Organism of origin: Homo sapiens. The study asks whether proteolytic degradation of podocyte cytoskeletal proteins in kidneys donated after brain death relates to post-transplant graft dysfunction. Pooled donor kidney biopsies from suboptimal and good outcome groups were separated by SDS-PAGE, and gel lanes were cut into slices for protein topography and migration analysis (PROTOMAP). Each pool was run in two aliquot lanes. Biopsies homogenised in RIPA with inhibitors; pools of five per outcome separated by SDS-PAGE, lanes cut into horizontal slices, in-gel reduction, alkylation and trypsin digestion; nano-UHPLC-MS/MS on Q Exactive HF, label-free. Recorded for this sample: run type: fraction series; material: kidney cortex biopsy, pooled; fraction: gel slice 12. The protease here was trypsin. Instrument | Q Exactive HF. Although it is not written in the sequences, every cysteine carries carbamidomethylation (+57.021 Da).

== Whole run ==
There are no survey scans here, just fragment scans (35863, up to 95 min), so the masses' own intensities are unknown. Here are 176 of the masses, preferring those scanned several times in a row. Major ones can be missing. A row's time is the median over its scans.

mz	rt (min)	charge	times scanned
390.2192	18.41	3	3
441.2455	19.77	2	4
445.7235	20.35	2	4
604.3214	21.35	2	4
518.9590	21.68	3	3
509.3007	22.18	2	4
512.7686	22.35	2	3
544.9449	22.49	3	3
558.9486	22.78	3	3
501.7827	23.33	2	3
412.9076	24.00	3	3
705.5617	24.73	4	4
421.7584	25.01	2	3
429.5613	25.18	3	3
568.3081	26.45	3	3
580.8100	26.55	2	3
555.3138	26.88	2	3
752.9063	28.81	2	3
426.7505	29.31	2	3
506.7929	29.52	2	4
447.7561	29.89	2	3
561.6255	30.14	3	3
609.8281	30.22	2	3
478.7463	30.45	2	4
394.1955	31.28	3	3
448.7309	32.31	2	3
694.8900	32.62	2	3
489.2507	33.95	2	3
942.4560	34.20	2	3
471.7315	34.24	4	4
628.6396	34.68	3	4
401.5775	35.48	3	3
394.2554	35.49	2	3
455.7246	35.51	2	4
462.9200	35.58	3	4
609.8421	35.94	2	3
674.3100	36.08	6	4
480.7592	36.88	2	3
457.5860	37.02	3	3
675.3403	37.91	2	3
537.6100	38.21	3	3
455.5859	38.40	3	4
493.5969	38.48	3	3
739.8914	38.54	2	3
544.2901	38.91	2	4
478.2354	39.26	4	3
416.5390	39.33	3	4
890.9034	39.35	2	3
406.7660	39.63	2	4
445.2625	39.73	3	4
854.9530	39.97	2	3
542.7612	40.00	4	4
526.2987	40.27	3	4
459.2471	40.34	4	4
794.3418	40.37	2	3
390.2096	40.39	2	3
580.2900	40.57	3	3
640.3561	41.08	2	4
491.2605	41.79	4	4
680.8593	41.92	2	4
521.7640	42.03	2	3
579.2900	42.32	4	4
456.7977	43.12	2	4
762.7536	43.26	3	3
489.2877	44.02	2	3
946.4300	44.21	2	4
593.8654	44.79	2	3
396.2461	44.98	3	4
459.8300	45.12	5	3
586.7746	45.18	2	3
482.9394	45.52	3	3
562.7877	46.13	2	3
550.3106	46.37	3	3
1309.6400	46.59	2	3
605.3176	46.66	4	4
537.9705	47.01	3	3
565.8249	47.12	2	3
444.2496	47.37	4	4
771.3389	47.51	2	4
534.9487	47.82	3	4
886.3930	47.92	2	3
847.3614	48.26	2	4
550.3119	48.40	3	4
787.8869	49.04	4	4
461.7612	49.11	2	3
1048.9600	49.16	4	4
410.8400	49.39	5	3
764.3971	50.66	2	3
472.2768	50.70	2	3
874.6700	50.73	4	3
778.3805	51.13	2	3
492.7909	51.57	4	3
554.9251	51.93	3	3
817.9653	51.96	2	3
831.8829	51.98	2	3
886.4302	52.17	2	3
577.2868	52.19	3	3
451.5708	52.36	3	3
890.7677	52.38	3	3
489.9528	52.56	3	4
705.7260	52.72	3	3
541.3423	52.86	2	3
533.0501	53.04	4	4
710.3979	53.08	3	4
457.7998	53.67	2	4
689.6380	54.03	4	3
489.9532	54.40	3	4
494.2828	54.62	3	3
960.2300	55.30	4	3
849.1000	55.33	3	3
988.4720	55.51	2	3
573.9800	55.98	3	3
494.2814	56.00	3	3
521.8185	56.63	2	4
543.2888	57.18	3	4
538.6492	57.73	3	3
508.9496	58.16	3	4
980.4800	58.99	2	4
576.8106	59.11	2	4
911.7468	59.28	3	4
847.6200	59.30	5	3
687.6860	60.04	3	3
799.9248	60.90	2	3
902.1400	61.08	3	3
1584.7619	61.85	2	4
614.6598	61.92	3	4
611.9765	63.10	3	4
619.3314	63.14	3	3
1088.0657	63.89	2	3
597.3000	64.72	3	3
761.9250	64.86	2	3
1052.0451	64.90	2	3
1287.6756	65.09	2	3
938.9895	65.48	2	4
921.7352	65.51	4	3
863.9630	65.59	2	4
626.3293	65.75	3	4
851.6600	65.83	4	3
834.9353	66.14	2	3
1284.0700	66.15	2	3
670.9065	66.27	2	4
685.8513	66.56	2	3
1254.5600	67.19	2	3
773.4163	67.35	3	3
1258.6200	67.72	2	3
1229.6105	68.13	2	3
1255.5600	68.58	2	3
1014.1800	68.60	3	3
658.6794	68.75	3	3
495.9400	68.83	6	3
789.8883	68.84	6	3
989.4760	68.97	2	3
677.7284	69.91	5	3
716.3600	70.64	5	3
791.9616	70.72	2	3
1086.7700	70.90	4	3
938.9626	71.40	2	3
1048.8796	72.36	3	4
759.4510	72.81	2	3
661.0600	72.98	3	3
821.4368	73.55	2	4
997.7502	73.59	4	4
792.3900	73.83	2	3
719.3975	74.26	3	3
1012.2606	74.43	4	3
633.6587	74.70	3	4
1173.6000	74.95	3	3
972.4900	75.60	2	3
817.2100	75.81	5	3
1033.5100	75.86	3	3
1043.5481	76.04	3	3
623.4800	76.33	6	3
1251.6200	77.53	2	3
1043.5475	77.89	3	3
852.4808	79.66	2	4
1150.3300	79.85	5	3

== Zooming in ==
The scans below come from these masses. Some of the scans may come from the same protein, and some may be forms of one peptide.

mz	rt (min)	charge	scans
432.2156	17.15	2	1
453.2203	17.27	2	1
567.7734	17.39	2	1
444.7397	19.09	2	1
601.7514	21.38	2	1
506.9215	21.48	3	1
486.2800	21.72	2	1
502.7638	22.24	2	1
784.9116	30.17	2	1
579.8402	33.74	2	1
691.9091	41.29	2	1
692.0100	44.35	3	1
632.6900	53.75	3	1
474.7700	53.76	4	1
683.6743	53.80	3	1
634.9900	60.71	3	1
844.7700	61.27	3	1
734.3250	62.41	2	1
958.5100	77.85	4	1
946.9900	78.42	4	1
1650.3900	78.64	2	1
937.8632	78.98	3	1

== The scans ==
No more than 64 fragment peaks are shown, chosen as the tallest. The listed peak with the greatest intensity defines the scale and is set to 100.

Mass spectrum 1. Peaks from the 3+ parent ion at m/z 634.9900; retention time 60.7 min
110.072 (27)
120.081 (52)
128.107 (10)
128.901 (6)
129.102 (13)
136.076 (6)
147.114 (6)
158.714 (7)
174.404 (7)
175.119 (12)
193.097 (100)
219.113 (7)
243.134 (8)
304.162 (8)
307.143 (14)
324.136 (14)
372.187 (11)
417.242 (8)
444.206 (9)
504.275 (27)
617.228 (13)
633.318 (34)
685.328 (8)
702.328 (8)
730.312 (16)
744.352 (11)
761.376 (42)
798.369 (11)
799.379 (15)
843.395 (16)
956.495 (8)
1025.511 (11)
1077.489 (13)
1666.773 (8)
First choice: DSNYHLLLSVQESLER
Conf.: high
From: Glutamate dehydrogenase 2, mitochondrial (GLUD2, P49448)
Annotation:
Imm-H: 110.07
Imm-Y: 136.08
y(1): 175.12
int. LE: 243.13
y(2): 304.16
y(6)-H2O++: 372.19
y(3): 417.24
int. SVQE: 444.21
y(4): 504.28
b(5): 617.23
y(5): 633.32
b(6): 730.31
y(6)-NH3: 744.35
y(6): 761.38
b(7): 843.40

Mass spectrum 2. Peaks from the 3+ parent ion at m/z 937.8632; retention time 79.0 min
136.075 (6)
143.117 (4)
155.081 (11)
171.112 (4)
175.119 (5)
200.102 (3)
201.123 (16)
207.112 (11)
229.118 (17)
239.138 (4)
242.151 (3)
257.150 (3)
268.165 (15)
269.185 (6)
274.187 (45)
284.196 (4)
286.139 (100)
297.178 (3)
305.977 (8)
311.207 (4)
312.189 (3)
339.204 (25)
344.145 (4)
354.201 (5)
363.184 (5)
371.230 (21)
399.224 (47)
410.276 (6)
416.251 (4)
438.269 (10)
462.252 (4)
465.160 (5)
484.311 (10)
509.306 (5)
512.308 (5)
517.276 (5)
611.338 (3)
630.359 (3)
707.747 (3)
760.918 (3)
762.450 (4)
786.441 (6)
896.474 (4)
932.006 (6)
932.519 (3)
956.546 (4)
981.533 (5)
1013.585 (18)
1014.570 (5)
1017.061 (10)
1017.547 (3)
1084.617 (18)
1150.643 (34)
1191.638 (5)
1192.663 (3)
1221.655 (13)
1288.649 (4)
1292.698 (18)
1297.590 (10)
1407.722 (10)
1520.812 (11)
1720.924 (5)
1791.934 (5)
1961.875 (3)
First choice: DLGLLPGIAVAASLIDAHAGGLGVIGADVR
Conf.: high
From: FGGY carbohydrate kinase domain-containing protein (FGGY, Q96C11)
Annotation:
int. LG-CO: 143.12
int. PG: 155.08
int. LG: 171.11
y(1): 175.12
a(2): 201.12
b(2): 229.12
int. GIA: 242.15
int. LPG: 268.17
y(2): 274.19
int. LGL: 284.20
b(3): 286.14
int. PGIA: 339.20
a(4): 371.23
b(4): 399.22
int. PGIAV: 438.27
a(5): 484.31
int. PGIAVA: 509.31
b(5): 512.31
y(5): 517.28
y(13)++: 611.34
y(6): 630.36
y(16)++: 760.92
y(8): 786.44
y(19)++: 896.47
y(20)++: 932.01
y(10): 956.55
y(21)++: 981.53
y(11): 1013.59
y(22)++: 1017.06
y(12): 1084.62
y(25)++: 1150.64
y(13): 1221.66
y(14): 1292.70
y(15): 1407.72
y(16): 1520.81
y(18): 1720.92

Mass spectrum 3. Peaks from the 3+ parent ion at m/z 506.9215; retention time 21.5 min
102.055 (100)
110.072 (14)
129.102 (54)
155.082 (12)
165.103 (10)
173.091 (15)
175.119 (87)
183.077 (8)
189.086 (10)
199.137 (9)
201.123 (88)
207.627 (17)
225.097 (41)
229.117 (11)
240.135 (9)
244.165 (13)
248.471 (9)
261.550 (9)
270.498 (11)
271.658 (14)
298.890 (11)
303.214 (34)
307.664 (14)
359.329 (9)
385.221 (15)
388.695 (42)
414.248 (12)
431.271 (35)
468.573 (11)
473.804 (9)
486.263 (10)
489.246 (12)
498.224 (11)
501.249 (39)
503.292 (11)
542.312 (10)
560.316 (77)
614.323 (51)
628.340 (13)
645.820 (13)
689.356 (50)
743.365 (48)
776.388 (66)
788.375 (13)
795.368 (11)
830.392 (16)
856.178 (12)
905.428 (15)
First choice: DLRTQESEEQKR
Conf.: high
From: Glutamate dehydrogenase 2, mitochondrial (GLUD2, P49448)
Annotation:
Imm-E: 102.06
y(1): 175.12
a(2): 201.12
y(3)-NH3++: 207.63
b(2): 229.12
y(4)-H2O++: 271.66
y(2): 303.21
b(5)++: 307.66
b(3): 385.22
y(6)++: 388.70
y(3)-NH3: 414.25
y(3): 431.27
b(4): 486.26
precursor-NH3+++: 501.25
y(4): 560.32
b(5): 614.32
y(10)++: 645.82
y(5): 689.36
b(6): 743.37
y(6): 776.39
b(7): 830.39
y(7): 905.43

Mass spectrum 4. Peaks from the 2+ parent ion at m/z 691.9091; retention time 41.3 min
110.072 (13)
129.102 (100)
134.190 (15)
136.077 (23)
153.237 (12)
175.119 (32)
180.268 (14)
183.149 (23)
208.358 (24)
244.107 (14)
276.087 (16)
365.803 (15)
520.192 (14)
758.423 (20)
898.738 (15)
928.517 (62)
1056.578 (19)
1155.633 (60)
First choice: KVVQGIDLNQIR
Conf.: fairly high
From: FGGY carbohydrate kinase domain-containing protein (FGGY, Q96C11)
Annotation:
y(1): 175.12
y(6): 758.42
y(8): 928.52
y(9): 1056.58
y(10): 1155.63

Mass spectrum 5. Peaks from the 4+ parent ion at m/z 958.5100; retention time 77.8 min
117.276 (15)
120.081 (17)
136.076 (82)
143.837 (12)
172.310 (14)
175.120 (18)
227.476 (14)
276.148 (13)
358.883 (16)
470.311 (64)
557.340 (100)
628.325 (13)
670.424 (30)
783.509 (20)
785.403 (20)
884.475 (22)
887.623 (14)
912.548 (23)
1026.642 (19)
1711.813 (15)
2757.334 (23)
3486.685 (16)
First choice: KHPAAQLEYVICDSQSSVVLASQEYLELLSPVVR isolated at M+2
Conf.: low
From: Malonate--CoA ligase ACSF3, mitochondrial (ACSF3, Q4G176), if the peptide is right
Annotation:
Imm-Y: 136.08
y(1): 175.12
y(4): 470.31
y(5): 557.34
y(6): 670.42
y(7): 783.51
y(8): 912.55

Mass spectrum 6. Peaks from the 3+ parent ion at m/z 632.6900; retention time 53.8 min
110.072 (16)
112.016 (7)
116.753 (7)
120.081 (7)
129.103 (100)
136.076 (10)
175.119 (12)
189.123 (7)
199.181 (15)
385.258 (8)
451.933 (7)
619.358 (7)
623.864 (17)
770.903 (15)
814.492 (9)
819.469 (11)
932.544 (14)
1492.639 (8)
First choice: KKQIVAEQVMIDHLSR isolated at M+1
Conf.: low
From: Calcyphosin-2 (CAPS2, Q9BXY5), if the peptide is right
Annotation:
Imm-H: 110.07
b(2)++: 129.10
y(1): 175.12
b(3): 385.26

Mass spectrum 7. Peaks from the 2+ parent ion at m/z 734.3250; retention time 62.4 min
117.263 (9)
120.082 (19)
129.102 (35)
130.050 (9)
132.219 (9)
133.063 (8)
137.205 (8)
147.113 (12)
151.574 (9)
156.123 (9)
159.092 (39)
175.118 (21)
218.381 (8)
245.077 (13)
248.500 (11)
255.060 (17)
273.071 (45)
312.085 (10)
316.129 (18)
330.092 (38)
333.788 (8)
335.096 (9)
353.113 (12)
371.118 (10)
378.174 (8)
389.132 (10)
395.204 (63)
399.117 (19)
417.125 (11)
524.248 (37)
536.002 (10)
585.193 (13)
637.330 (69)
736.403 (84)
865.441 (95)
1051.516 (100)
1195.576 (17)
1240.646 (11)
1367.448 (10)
First choice: (+42.01)-DDGSWEVIEGYR
Conf.: fairly high
From: Glutamate dehydrogenase 1, mitochondrial (GLUD1, P00367) (or a close relative)
Annotation:
a(1): 130.05
Imm-W: 159.09
y(1): 175.12
a(2): 245.08
b(2)-H2O: 255.06
b(2): 273.07
b(3)-H2O: 312.09
int. WE: 316.13
b(3): 330.09
y(3)-NH3: 378.17
a(4): 389.13
y(3): 395.20
b(4)-H2O: 399.12
b(4): 417.13
y(4): 524.25
b(5)-H2O: 585.19
y(5): 637.33
y(6): 736.40
y(7): 865.44
y(8): 1051.52
y(10): 1195.58

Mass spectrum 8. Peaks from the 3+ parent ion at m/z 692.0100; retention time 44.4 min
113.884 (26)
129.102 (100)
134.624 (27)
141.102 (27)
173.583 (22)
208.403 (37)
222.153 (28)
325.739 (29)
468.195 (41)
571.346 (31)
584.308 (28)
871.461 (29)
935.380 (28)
First choice: KGFIGPGVDVPAPDM(+15.99)NTGER isolated at M+1
Conf.: low
From: Glutamate dehydrogenase 2, mitochondrial (GLUD2, P49448), if the peptide is right
Annotation:
y(8)++: 468.20
b(9): 871.46
y(8): 935.38

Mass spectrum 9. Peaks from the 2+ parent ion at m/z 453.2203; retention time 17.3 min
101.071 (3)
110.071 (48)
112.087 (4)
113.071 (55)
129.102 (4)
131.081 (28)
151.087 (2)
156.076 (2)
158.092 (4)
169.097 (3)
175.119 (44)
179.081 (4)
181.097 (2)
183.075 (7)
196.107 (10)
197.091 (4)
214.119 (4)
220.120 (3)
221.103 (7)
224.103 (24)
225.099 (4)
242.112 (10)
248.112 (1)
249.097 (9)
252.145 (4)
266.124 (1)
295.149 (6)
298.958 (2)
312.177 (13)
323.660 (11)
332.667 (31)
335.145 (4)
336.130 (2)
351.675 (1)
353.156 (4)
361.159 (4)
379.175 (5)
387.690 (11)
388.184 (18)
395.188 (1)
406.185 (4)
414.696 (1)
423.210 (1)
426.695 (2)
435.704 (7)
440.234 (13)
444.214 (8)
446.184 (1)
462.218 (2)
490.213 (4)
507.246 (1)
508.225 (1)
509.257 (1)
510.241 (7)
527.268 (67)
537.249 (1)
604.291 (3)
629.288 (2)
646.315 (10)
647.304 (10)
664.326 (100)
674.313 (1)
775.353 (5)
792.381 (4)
First choice: (+42.01)-AQHSQHR
Conf.: fairly high
From: Glutamate dehydrogenase 1, mitochondrial (GLUD1, P00367) (or a close relative)
Annotation:
Imm-Q: 101.07
Imm-H: 110.07
Imm-R-NH3: 112.09
y(1)-NH3: 158.09
y(1): 175.12
a(2): 214.12
b(2)-H2O: 224.10
int. HS: 225.10
b(2): 242.11
int. QH: 266.12
y(2)-NH3: 295.15
y(2): 312.18
y(5)-H2O++: 323.66
y(5)++: 332.67
int. QHS-H2O: 335.15
int. QHS: 353.16
b(3)-H2O: 361.16
b(3): 379.18
y(6)-H2O++: 387.69
y(6)-NH3++: 388.18
y(3)-NH3: 423.21
y(3): 440.23
precursor-H2O++: 444.21
int. HSQH: 490.21
y(4)-H2O: 509.26
y(4)-NH3: 510.24
y(4): 527.27
y(5)-H2O: 646.32
y(5)-NH3: 647.30
y(5): 664.33
y(6)-NH3: 775.35
y(6): 792.38

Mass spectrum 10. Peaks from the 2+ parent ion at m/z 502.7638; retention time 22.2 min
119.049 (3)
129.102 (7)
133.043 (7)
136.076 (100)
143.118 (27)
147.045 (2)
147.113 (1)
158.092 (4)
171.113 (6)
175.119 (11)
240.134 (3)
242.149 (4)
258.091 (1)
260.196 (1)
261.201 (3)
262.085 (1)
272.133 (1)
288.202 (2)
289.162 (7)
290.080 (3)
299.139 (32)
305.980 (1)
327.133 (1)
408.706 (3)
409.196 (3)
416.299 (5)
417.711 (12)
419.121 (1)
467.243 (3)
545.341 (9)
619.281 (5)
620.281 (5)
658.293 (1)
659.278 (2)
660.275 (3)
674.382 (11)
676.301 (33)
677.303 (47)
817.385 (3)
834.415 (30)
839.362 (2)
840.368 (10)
First choice: AVCEEKIR
Conf.: high
From: Malonate--CoA ligase ACSF3, mitochondrial (ACSF3, Q4G176)
Annotation:
Imm-C(cam): 133.04
a(2): 143.12
y(1)-NH3: 158.09
b(2): 171.11
y(1): 175.12
y(2): 288.20
y(6)-H2O++: 408.71
y(6)-NH3++: 409.20
y(3): 416.30
y(6)++: 417.71
int. CEE: 419.12
y(7)++: 467.24
y(4): 545.34
y(5): 674.38
y(6)-NH3: 817.39
y(6): 834.42

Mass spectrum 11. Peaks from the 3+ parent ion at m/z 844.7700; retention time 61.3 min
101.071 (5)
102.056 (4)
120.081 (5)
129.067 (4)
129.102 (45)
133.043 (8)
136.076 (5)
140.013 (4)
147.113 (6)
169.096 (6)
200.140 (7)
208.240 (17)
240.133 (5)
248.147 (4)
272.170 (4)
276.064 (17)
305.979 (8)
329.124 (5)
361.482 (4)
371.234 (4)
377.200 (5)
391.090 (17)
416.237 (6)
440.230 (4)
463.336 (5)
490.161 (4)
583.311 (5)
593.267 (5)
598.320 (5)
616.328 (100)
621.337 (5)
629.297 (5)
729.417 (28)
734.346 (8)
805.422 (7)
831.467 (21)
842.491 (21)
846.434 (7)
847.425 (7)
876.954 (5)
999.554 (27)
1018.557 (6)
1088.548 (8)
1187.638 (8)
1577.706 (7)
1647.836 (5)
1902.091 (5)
First choice: AKPYEGSILEVDCDILIPAATEK
Conf.: fairly high
From: Glutamate dehydrogenase 2, mitochondrial (GLUD2, P49448)
Annotation:
Imm-E: 102.06
y(1)-H2O: 129.10
Imm-C(cam): 133.04
Imm-Y: 136.08
y(1): 147.11
int. PA: 169.10
b(2): 200.14
int. PAA: 240.13
int. DC: 276.06
y(3): 377.20
int. DCD: 391.09
int. VDCD: 490.16
y(6)-H2O: 598.32
y(6): 616.33
b(6)-NH3: 629.30
y(7): 729.42
y(8): 842.49
b(8): 846.43
b(10): 1088.55
b(11): 1187.64
b(14): 1577.71

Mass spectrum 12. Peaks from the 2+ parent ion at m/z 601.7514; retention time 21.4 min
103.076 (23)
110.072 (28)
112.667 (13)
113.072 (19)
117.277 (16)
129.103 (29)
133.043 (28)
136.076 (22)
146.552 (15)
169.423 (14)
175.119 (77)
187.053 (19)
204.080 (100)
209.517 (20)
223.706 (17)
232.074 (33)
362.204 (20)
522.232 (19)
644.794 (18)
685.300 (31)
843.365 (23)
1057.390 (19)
First choice: CAQSAYCNTK
Conf.: high
From: Myotubularin-related protein 9 (MTMR9, Q96QG7)
Annotation:
y(1)-H2O: 129.10
a(1): 133.04
Imm-Y: 136.08
a(2): 204.08
b(2): 232.07
y(3): 362.20
y(4): 522.23
y(5): 685.30
y(7): 843.37

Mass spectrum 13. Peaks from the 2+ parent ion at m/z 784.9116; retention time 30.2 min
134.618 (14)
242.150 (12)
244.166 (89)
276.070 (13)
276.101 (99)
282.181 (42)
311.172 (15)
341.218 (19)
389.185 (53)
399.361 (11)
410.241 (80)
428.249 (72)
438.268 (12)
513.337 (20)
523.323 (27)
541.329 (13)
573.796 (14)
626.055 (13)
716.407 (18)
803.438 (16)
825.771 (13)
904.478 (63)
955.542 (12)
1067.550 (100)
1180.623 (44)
First choice: GAM(+15.99)IIYTSGTTGRPK
Conf.: high
From: Malonate--CoA ligase ACSF3, mitochondrial (ACSF3, Q4G176)
Annotation:
y(2): 244.17
b(3): 276.10
b(4): 389.19
b(5)-CH4SO: 438.27
y(7): 716.41
y(8): 803.44
y(9): 904.48
y(10): 1067.55
y(11): 1180.62

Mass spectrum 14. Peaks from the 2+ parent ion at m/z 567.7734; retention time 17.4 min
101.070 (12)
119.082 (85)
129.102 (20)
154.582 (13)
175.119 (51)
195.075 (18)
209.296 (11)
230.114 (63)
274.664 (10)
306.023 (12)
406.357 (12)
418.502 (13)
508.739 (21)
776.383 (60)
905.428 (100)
Relative to scan 3, this peptide measures about 384.21 Da lighter. Shared peaks include that scan's y(1), y(6) and y(7). Shifted by that mass: scan 3's b(5) to 230.11 (b(2) here).
First choice: TQESEEQKR
Conf.: fairly high
From: Glutamate dehydrogenase 2, mitochondrial (GLUD2, P49448)
Annotation:
Imm-Q: 101.07
y(1): 175.12
b(2): 230.11
y(8)-NH3++: 508.74
y(6): 776.38
y(7): 905.43

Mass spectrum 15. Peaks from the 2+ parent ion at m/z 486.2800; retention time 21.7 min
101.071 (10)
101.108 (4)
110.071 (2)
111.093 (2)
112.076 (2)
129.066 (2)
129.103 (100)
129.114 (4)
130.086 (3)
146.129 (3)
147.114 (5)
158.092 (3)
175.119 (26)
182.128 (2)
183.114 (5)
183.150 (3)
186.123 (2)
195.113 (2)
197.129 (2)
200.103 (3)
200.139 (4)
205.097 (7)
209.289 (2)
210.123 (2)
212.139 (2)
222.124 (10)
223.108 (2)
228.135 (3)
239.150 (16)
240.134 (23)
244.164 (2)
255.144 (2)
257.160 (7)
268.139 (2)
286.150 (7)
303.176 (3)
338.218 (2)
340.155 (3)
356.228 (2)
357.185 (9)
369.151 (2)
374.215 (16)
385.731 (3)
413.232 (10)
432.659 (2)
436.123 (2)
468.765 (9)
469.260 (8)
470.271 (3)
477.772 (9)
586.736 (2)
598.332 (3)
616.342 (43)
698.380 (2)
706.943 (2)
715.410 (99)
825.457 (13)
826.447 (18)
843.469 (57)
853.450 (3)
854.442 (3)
First choice: KQSSPISPK
Conf.: fairly high
From: Thrombospondin type-1 domain-containing protein 1 (THSD1, Q9NS62)
Annotation:
Imm-Q: 101.07
a(1): 101.11
y(1)-H2O: 129.10
y(1)-NH3: 130.09
y(1): 147.11
b(2)-H2O: 239.15
b(2)-NH3: 240.13
y(2): 244.16
b(2): 257.16
b(8)++: 413.23
precursor-NH3++: 477.77
y(7)-NH3: 698.38
y(7): 715.41
b(8): 825.46
y(8)-NH3: 826.45
y(8): 843.47

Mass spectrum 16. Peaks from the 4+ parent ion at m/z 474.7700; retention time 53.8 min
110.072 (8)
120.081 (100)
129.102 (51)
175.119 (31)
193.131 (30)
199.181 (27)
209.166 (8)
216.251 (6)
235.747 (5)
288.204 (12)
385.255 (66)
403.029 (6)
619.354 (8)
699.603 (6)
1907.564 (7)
First choice: KKQIVAEQVMIDHLSR isolated at M+1
Conf.: low
Other candidates: IVSGSHDRTLKLWDLR, very low
More than one peptide fits the precursor and some of the fragments.
From: Calcyphosin-2 (CAPS2, Q9BXY5), if the peptide is right
Annotation under the best match:
Imm-H: 110.07
b(2)++: 129.10
y(1): 175.12
b(3)++: 193.13
b(3): 385.26

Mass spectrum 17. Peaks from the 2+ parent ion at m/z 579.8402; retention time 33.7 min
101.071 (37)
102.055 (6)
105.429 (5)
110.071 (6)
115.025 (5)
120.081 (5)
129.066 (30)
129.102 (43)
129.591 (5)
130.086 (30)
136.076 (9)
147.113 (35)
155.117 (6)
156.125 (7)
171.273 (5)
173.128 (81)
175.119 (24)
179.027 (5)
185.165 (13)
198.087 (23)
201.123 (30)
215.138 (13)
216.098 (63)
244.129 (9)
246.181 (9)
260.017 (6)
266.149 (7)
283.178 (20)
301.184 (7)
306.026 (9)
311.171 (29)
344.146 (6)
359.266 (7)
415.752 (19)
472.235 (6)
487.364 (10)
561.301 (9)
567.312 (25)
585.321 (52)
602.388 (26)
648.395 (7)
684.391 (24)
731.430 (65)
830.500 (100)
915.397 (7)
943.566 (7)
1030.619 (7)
First choice: GASIVEDKLVK
Conf.: high
From: Glutamate dehydrogenase 2, mitochondrial (GLUD2, P49448)
Annotation:
a(2): 101.07
Imm-E: 102.06
b(2): 129.07
y(1)-H2O: 129.10
y(1)-NH3: 130.09
y(1): 147.11
int. SI-CO: 173.13
b(3)-H2O: 198.09
int. SI: 201.12
b(3): 216.10
int. DK: 244.13
y(2): 246.18
b(4)-H2O: 311.17
int. VED: 344.15
y(3): 359.27
y(7)++: 415.75
y(4): 487.36
y(5): 602.39
y(6): 731.43
y(7): 830.50
y(9): 1030.62

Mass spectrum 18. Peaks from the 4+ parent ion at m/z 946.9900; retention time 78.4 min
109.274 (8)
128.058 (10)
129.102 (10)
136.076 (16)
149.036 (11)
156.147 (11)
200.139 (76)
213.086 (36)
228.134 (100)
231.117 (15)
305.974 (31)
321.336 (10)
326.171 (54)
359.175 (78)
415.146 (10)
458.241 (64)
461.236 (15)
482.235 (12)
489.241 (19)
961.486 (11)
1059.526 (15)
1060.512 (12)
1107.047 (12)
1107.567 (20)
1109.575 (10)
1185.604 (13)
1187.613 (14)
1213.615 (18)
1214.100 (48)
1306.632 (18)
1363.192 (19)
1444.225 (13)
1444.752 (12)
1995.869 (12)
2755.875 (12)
First choice: NIMVIPDLYLN(+0.98)AGGVTVSYFEWLKNLNHVSYGR isolated at M+1
Conf.: very low
Other candidates: NIMVIPDLYLNAGGVTVSYFEWLKNLNHVSYGR isolated at M+2, very low; NIMVIPDLYLNAGGVTVSYFEWLKN(+0.98)LNHVSYGR isolated at M+1, very low; NIMVIPDLYLNAGGVTVSYFEWLKNLN(+0.98)HVSYGR isolated at M+1, very low
Deamidation and a 13C precursor both add about 1 Da.
From: Glutamate dehydrogenase 1, mitochondrial (GLUD1, P00367)
Annotation under the best match:
Imm-Y: 136.08
a(2): 200.14
int. PD: 213.09
b(2): 228.13
int. MV: 231.12
int. IPD: 326.17
b(3): 359.18
b(4): 458.24
y(4): 482.24
y(9): 1059.53
y(18)++: 1107.05
y(29)+++: 1109.58
y(10): 1187.61
y(21)++: 1213.62
y(23)++: 1306.63
b(24)++: 1363.19

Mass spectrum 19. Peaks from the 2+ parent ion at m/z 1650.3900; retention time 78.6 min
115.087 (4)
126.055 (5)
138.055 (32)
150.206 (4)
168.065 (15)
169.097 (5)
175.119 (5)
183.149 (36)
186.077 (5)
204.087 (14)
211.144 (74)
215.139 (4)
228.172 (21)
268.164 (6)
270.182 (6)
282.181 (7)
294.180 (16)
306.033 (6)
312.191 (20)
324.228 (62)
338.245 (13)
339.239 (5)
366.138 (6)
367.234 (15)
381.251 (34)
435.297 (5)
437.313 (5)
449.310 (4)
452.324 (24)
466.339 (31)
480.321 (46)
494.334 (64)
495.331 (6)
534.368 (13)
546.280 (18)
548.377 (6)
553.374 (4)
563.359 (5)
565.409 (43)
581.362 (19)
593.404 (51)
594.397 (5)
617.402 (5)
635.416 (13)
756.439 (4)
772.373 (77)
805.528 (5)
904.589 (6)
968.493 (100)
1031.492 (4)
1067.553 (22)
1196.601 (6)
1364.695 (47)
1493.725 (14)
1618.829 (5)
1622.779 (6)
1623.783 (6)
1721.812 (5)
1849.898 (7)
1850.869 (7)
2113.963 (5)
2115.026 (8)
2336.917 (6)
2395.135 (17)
First choice: LGVPLLPLTPAIYTGAVEEPAEVPVPEQGWR isolated at M+1
Conf.: high
From: Malonate--CoA ligase ACSF3, mitochondrial (ACSF3, Q4G176)
Annotation:
y(1): 175.12
b(3): 270.18
int. PAI: 282.18
int. PVP: 294.18
int. PLT: 312.19
int. PLL: 324.23
a(4): 339.24
b(4): 367.23
int. LLPL: 437.31
a(5): 452.32
b(5): 480.32
int. PLLPL: 534.37
y(4): 546.28
a(6): 565.41
b(6): 593.40
int. PLLPLT: 635.42
y(6): 772.37
b(9): 904.59
y(8): 968.49
y(9): 1067.55
y(10): 1196.60
y(12): 1364.70
y(13): 1493.73
y(14): 1622.78
y(14) isotope: 1623.78
y(17): 1849.90

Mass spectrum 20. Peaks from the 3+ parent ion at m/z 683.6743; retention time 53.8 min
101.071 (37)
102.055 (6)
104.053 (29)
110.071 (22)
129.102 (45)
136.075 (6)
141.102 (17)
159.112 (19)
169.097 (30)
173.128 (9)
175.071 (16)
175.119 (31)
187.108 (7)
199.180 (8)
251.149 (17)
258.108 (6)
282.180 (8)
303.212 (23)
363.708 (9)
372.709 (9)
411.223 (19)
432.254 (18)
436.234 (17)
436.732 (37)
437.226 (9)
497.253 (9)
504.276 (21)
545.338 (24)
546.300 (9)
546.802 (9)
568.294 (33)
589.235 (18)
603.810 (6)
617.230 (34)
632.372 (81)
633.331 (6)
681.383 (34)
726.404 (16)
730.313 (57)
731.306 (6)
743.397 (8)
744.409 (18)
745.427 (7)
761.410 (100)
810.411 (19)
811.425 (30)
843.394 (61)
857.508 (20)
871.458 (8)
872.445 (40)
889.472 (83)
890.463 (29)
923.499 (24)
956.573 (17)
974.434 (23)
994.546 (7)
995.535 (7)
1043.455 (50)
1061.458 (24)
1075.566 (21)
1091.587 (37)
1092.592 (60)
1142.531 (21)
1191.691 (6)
First choice: DSNYHLLMSVQESLERK
Conf.: high
From: Glutamate dehydrogenase 1, mitochondrial (GLUD1, P00367)
Annotation:
Imm-Q: 101.07
Imm-E: 102.06
Imm-M: 104.05
Imm-H: 110.07
y(1)-H2O: 129.10
Imm-Y: 136.08
int. SV-CO: 159.11
int. SV-H2O: 169.10
a(2): 175.07
int. SV: 187.11
int. HL: 251.15
int. QE: 258.11
y(2): 303.21
y(3): 432.25
y(7)-H2O++: 436.23
y(7)-NH3++: 436.73
y(4): 545.34
a(5): 589.24
y(10)++: 603.81
b(5): 617.23
y(5): 632.37
b(6): 730.31
y(6)-H2O: 743.40
y(6): 761.41
b(7): 843.39
y(7)-H2O: 871.46
y(7)-NH3: 872.45
y(7): 889.47
b(8): 974.43
b(9)-H2O: 1043.46
b(9): 1061.46
y(9): 1075.57
b(10)-H2O: 1142.53
Probable second peptide in the scan: KISSIQSIVPALEIANAHR (3+, m/z 683.06): y(1) 175.12, y(4) 497.25, y(5) 568.29, b(8) 857.51, y(8) 923.50, b(9) 956.57, y(10) 1091.59

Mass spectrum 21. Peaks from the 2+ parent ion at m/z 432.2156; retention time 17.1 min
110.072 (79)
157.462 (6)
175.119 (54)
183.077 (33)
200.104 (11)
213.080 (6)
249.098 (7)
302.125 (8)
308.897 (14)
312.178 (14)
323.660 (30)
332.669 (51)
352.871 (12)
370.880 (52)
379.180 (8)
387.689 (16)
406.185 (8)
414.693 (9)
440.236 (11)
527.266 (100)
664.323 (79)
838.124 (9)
Compared with scan 9, this peptide measures about 42.01 Da lighter. Recurring here: scan 9's y(1), y(2), y(3), y(4), y(5) and y(5)++. Shifted by that mass: that scan's b(2) to 200.10.
First choice: AQHSQHR
Conf.: high
From: Glutamate dehydrogenase 1, mitochondrial (GLUD1, P00367) (or a close relative)
Annotation:
Imm-H: 110.07
y(1): 175.12
b(2)-NH3: 183.08
b(2): 200.10
y(2): 312.18
y(5)-H2O++: 323.66
y(5)++: 332.67
y(6)-H2O++: 387.69
b(4)-H2O: 406.19
y(3): 440.24
y(4): 527.27
y(5): 664.32

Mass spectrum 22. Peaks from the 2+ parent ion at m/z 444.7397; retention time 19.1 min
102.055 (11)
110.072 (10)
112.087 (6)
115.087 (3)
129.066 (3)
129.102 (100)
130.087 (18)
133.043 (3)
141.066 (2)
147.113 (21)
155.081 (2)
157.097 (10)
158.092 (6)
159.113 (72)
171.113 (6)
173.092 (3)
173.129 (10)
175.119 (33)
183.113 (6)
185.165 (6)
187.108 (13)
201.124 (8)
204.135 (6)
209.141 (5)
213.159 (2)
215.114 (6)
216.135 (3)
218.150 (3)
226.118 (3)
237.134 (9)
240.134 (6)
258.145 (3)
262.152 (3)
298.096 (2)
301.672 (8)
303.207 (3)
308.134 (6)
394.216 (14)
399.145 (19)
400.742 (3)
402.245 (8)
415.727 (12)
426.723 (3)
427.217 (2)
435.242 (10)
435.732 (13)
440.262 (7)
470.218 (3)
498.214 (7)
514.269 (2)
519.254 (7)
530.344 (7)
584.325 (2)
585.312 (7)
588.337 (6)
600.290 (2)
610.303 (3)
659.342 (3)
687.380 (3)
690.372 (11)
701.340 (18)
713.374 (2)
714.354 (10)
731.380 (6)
First choice: TPCKGGIR
Conf.: high
From: Glutamate dehydrogenase 1, mitochondrial (GLUD1, P00367) (or a close relative)
Annotation:
Imm-R-NH3: 112.09
Imm-C(cam): 133.04
y(1)-NH3: 158.09
a(2): 171.11
y(1): 175.12
y(7)++: 394.22
y(4): 402.25
precursor-H2O++: 435.73
y(5): 530.34
y(6): 690.37
b(7): 714.35

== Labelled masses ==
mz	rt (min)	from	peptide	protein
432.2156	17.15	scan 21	AQHSQHR	GLUD1 (or a close relative)
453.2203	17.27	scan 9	(+42.01)-AQHSQHR	GLUD1 (or a close relative)
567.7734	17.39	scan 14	TQESEEQKR	GLUD2
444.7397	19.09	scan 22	TPCKGGIR	GLUD1 (or a close relative)
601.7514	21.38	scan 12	CAQSAYCNTK	MTMR9
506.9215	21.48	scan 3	DLRTQESEEQKR	GLUD2
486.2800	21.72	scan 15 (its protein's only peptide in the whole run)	KQSSPISPK	THSD1 (rests on one peptide)
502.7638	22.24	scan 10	AVCEEKIR	ACSF3
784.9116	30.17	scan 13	GAM(+15.99)IIYTSGTTGRPK	ACSF3
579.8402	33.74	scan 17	GASIVEDKLVK	GLUD2
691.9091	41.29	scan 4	KVVQGIDLNQIR	FGGY
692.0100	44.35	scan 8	KGFIGPGVDVPAPDM(+15.99)NTGER isolated at M+1 (uncertain)	GLUD2, if the peptide is right
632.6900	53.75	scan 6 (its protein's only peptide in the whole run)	KKQIVAEQVMIDHLSR isolated at M+1 (uncertain)	CAPS2, if the peptide is right (rests on one peptide)
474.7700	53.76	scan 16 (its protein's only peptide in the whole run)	KKQIVAEQVMIDHLSR isolated at M+1 (only a guess)	CAPS2, if the peptide is right (rests on one peptide)
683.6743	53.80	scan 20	DSNYHLLMSVQESLERK	GLUD1
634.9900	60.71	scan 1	DSNYHLLLSVQESLER	GLUD2
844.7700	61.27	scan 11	AKPYEGSILEVDCDILIPAATEK	GLUD2
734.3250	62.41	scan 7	(+42.01)-DDGSWEVIEGYR	GLUD1 (or a close relative)
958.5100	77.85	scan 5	KHPAAQLEYVICDSQSSVVLASQEYLELLSPVVR isolated at M+2 (uncertain)	ACSF3, if the peptide is right
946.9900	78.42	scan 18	NIMVIPDLYLN(+0.98)AGGVTVSYFEWLKNLNHVSYGR isolated at M+1 (uncertain)	GLUD1
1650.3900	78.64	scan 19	LGVPLLPLTPAIYTGAVEEPAEVPVPEQGWR isolated at M+1	ACSF3
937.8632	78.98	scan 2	DLGLLPGIAVAASLIDAHAGGLGVIGADVR	FGGY

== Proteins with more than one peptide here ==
- Scans 1, 3, 11, 14 and 17: 5 peptides of Glutamate dehydrogenase 2, mitochondrial (GLUD2, P49448). These scans cover residues 77-99, 364-386 and 461-476 of its 558 residues. Scan 8 may belong here too.
- Scans 2 and 4: 2 peptides of FGGY carbohydrate kinase domain-containing protein (FGGY, Q96C11). These scans cover residues 68-79 and 245-274 of its 551 residues.
- Scans 7, 9, 18, 20, 21 and 22: 5 peptides of Glutamate dehydrogenase 1, mitochondrial (GLUD1, P00367). These scans cover residues 125-151, 421-453 and 461-477 of its 558 residues. 3 of the peptides could also come from a close relative.
- Scans 10, 13 and 19: 3 peptides of Malonate--CoA ligase ACSF3, mitochondrial (ACSF3, Q4G176). These scans cover residues 163-193, 196-210 and 319-326 of its 576 residues. Scan 5 may belong here too.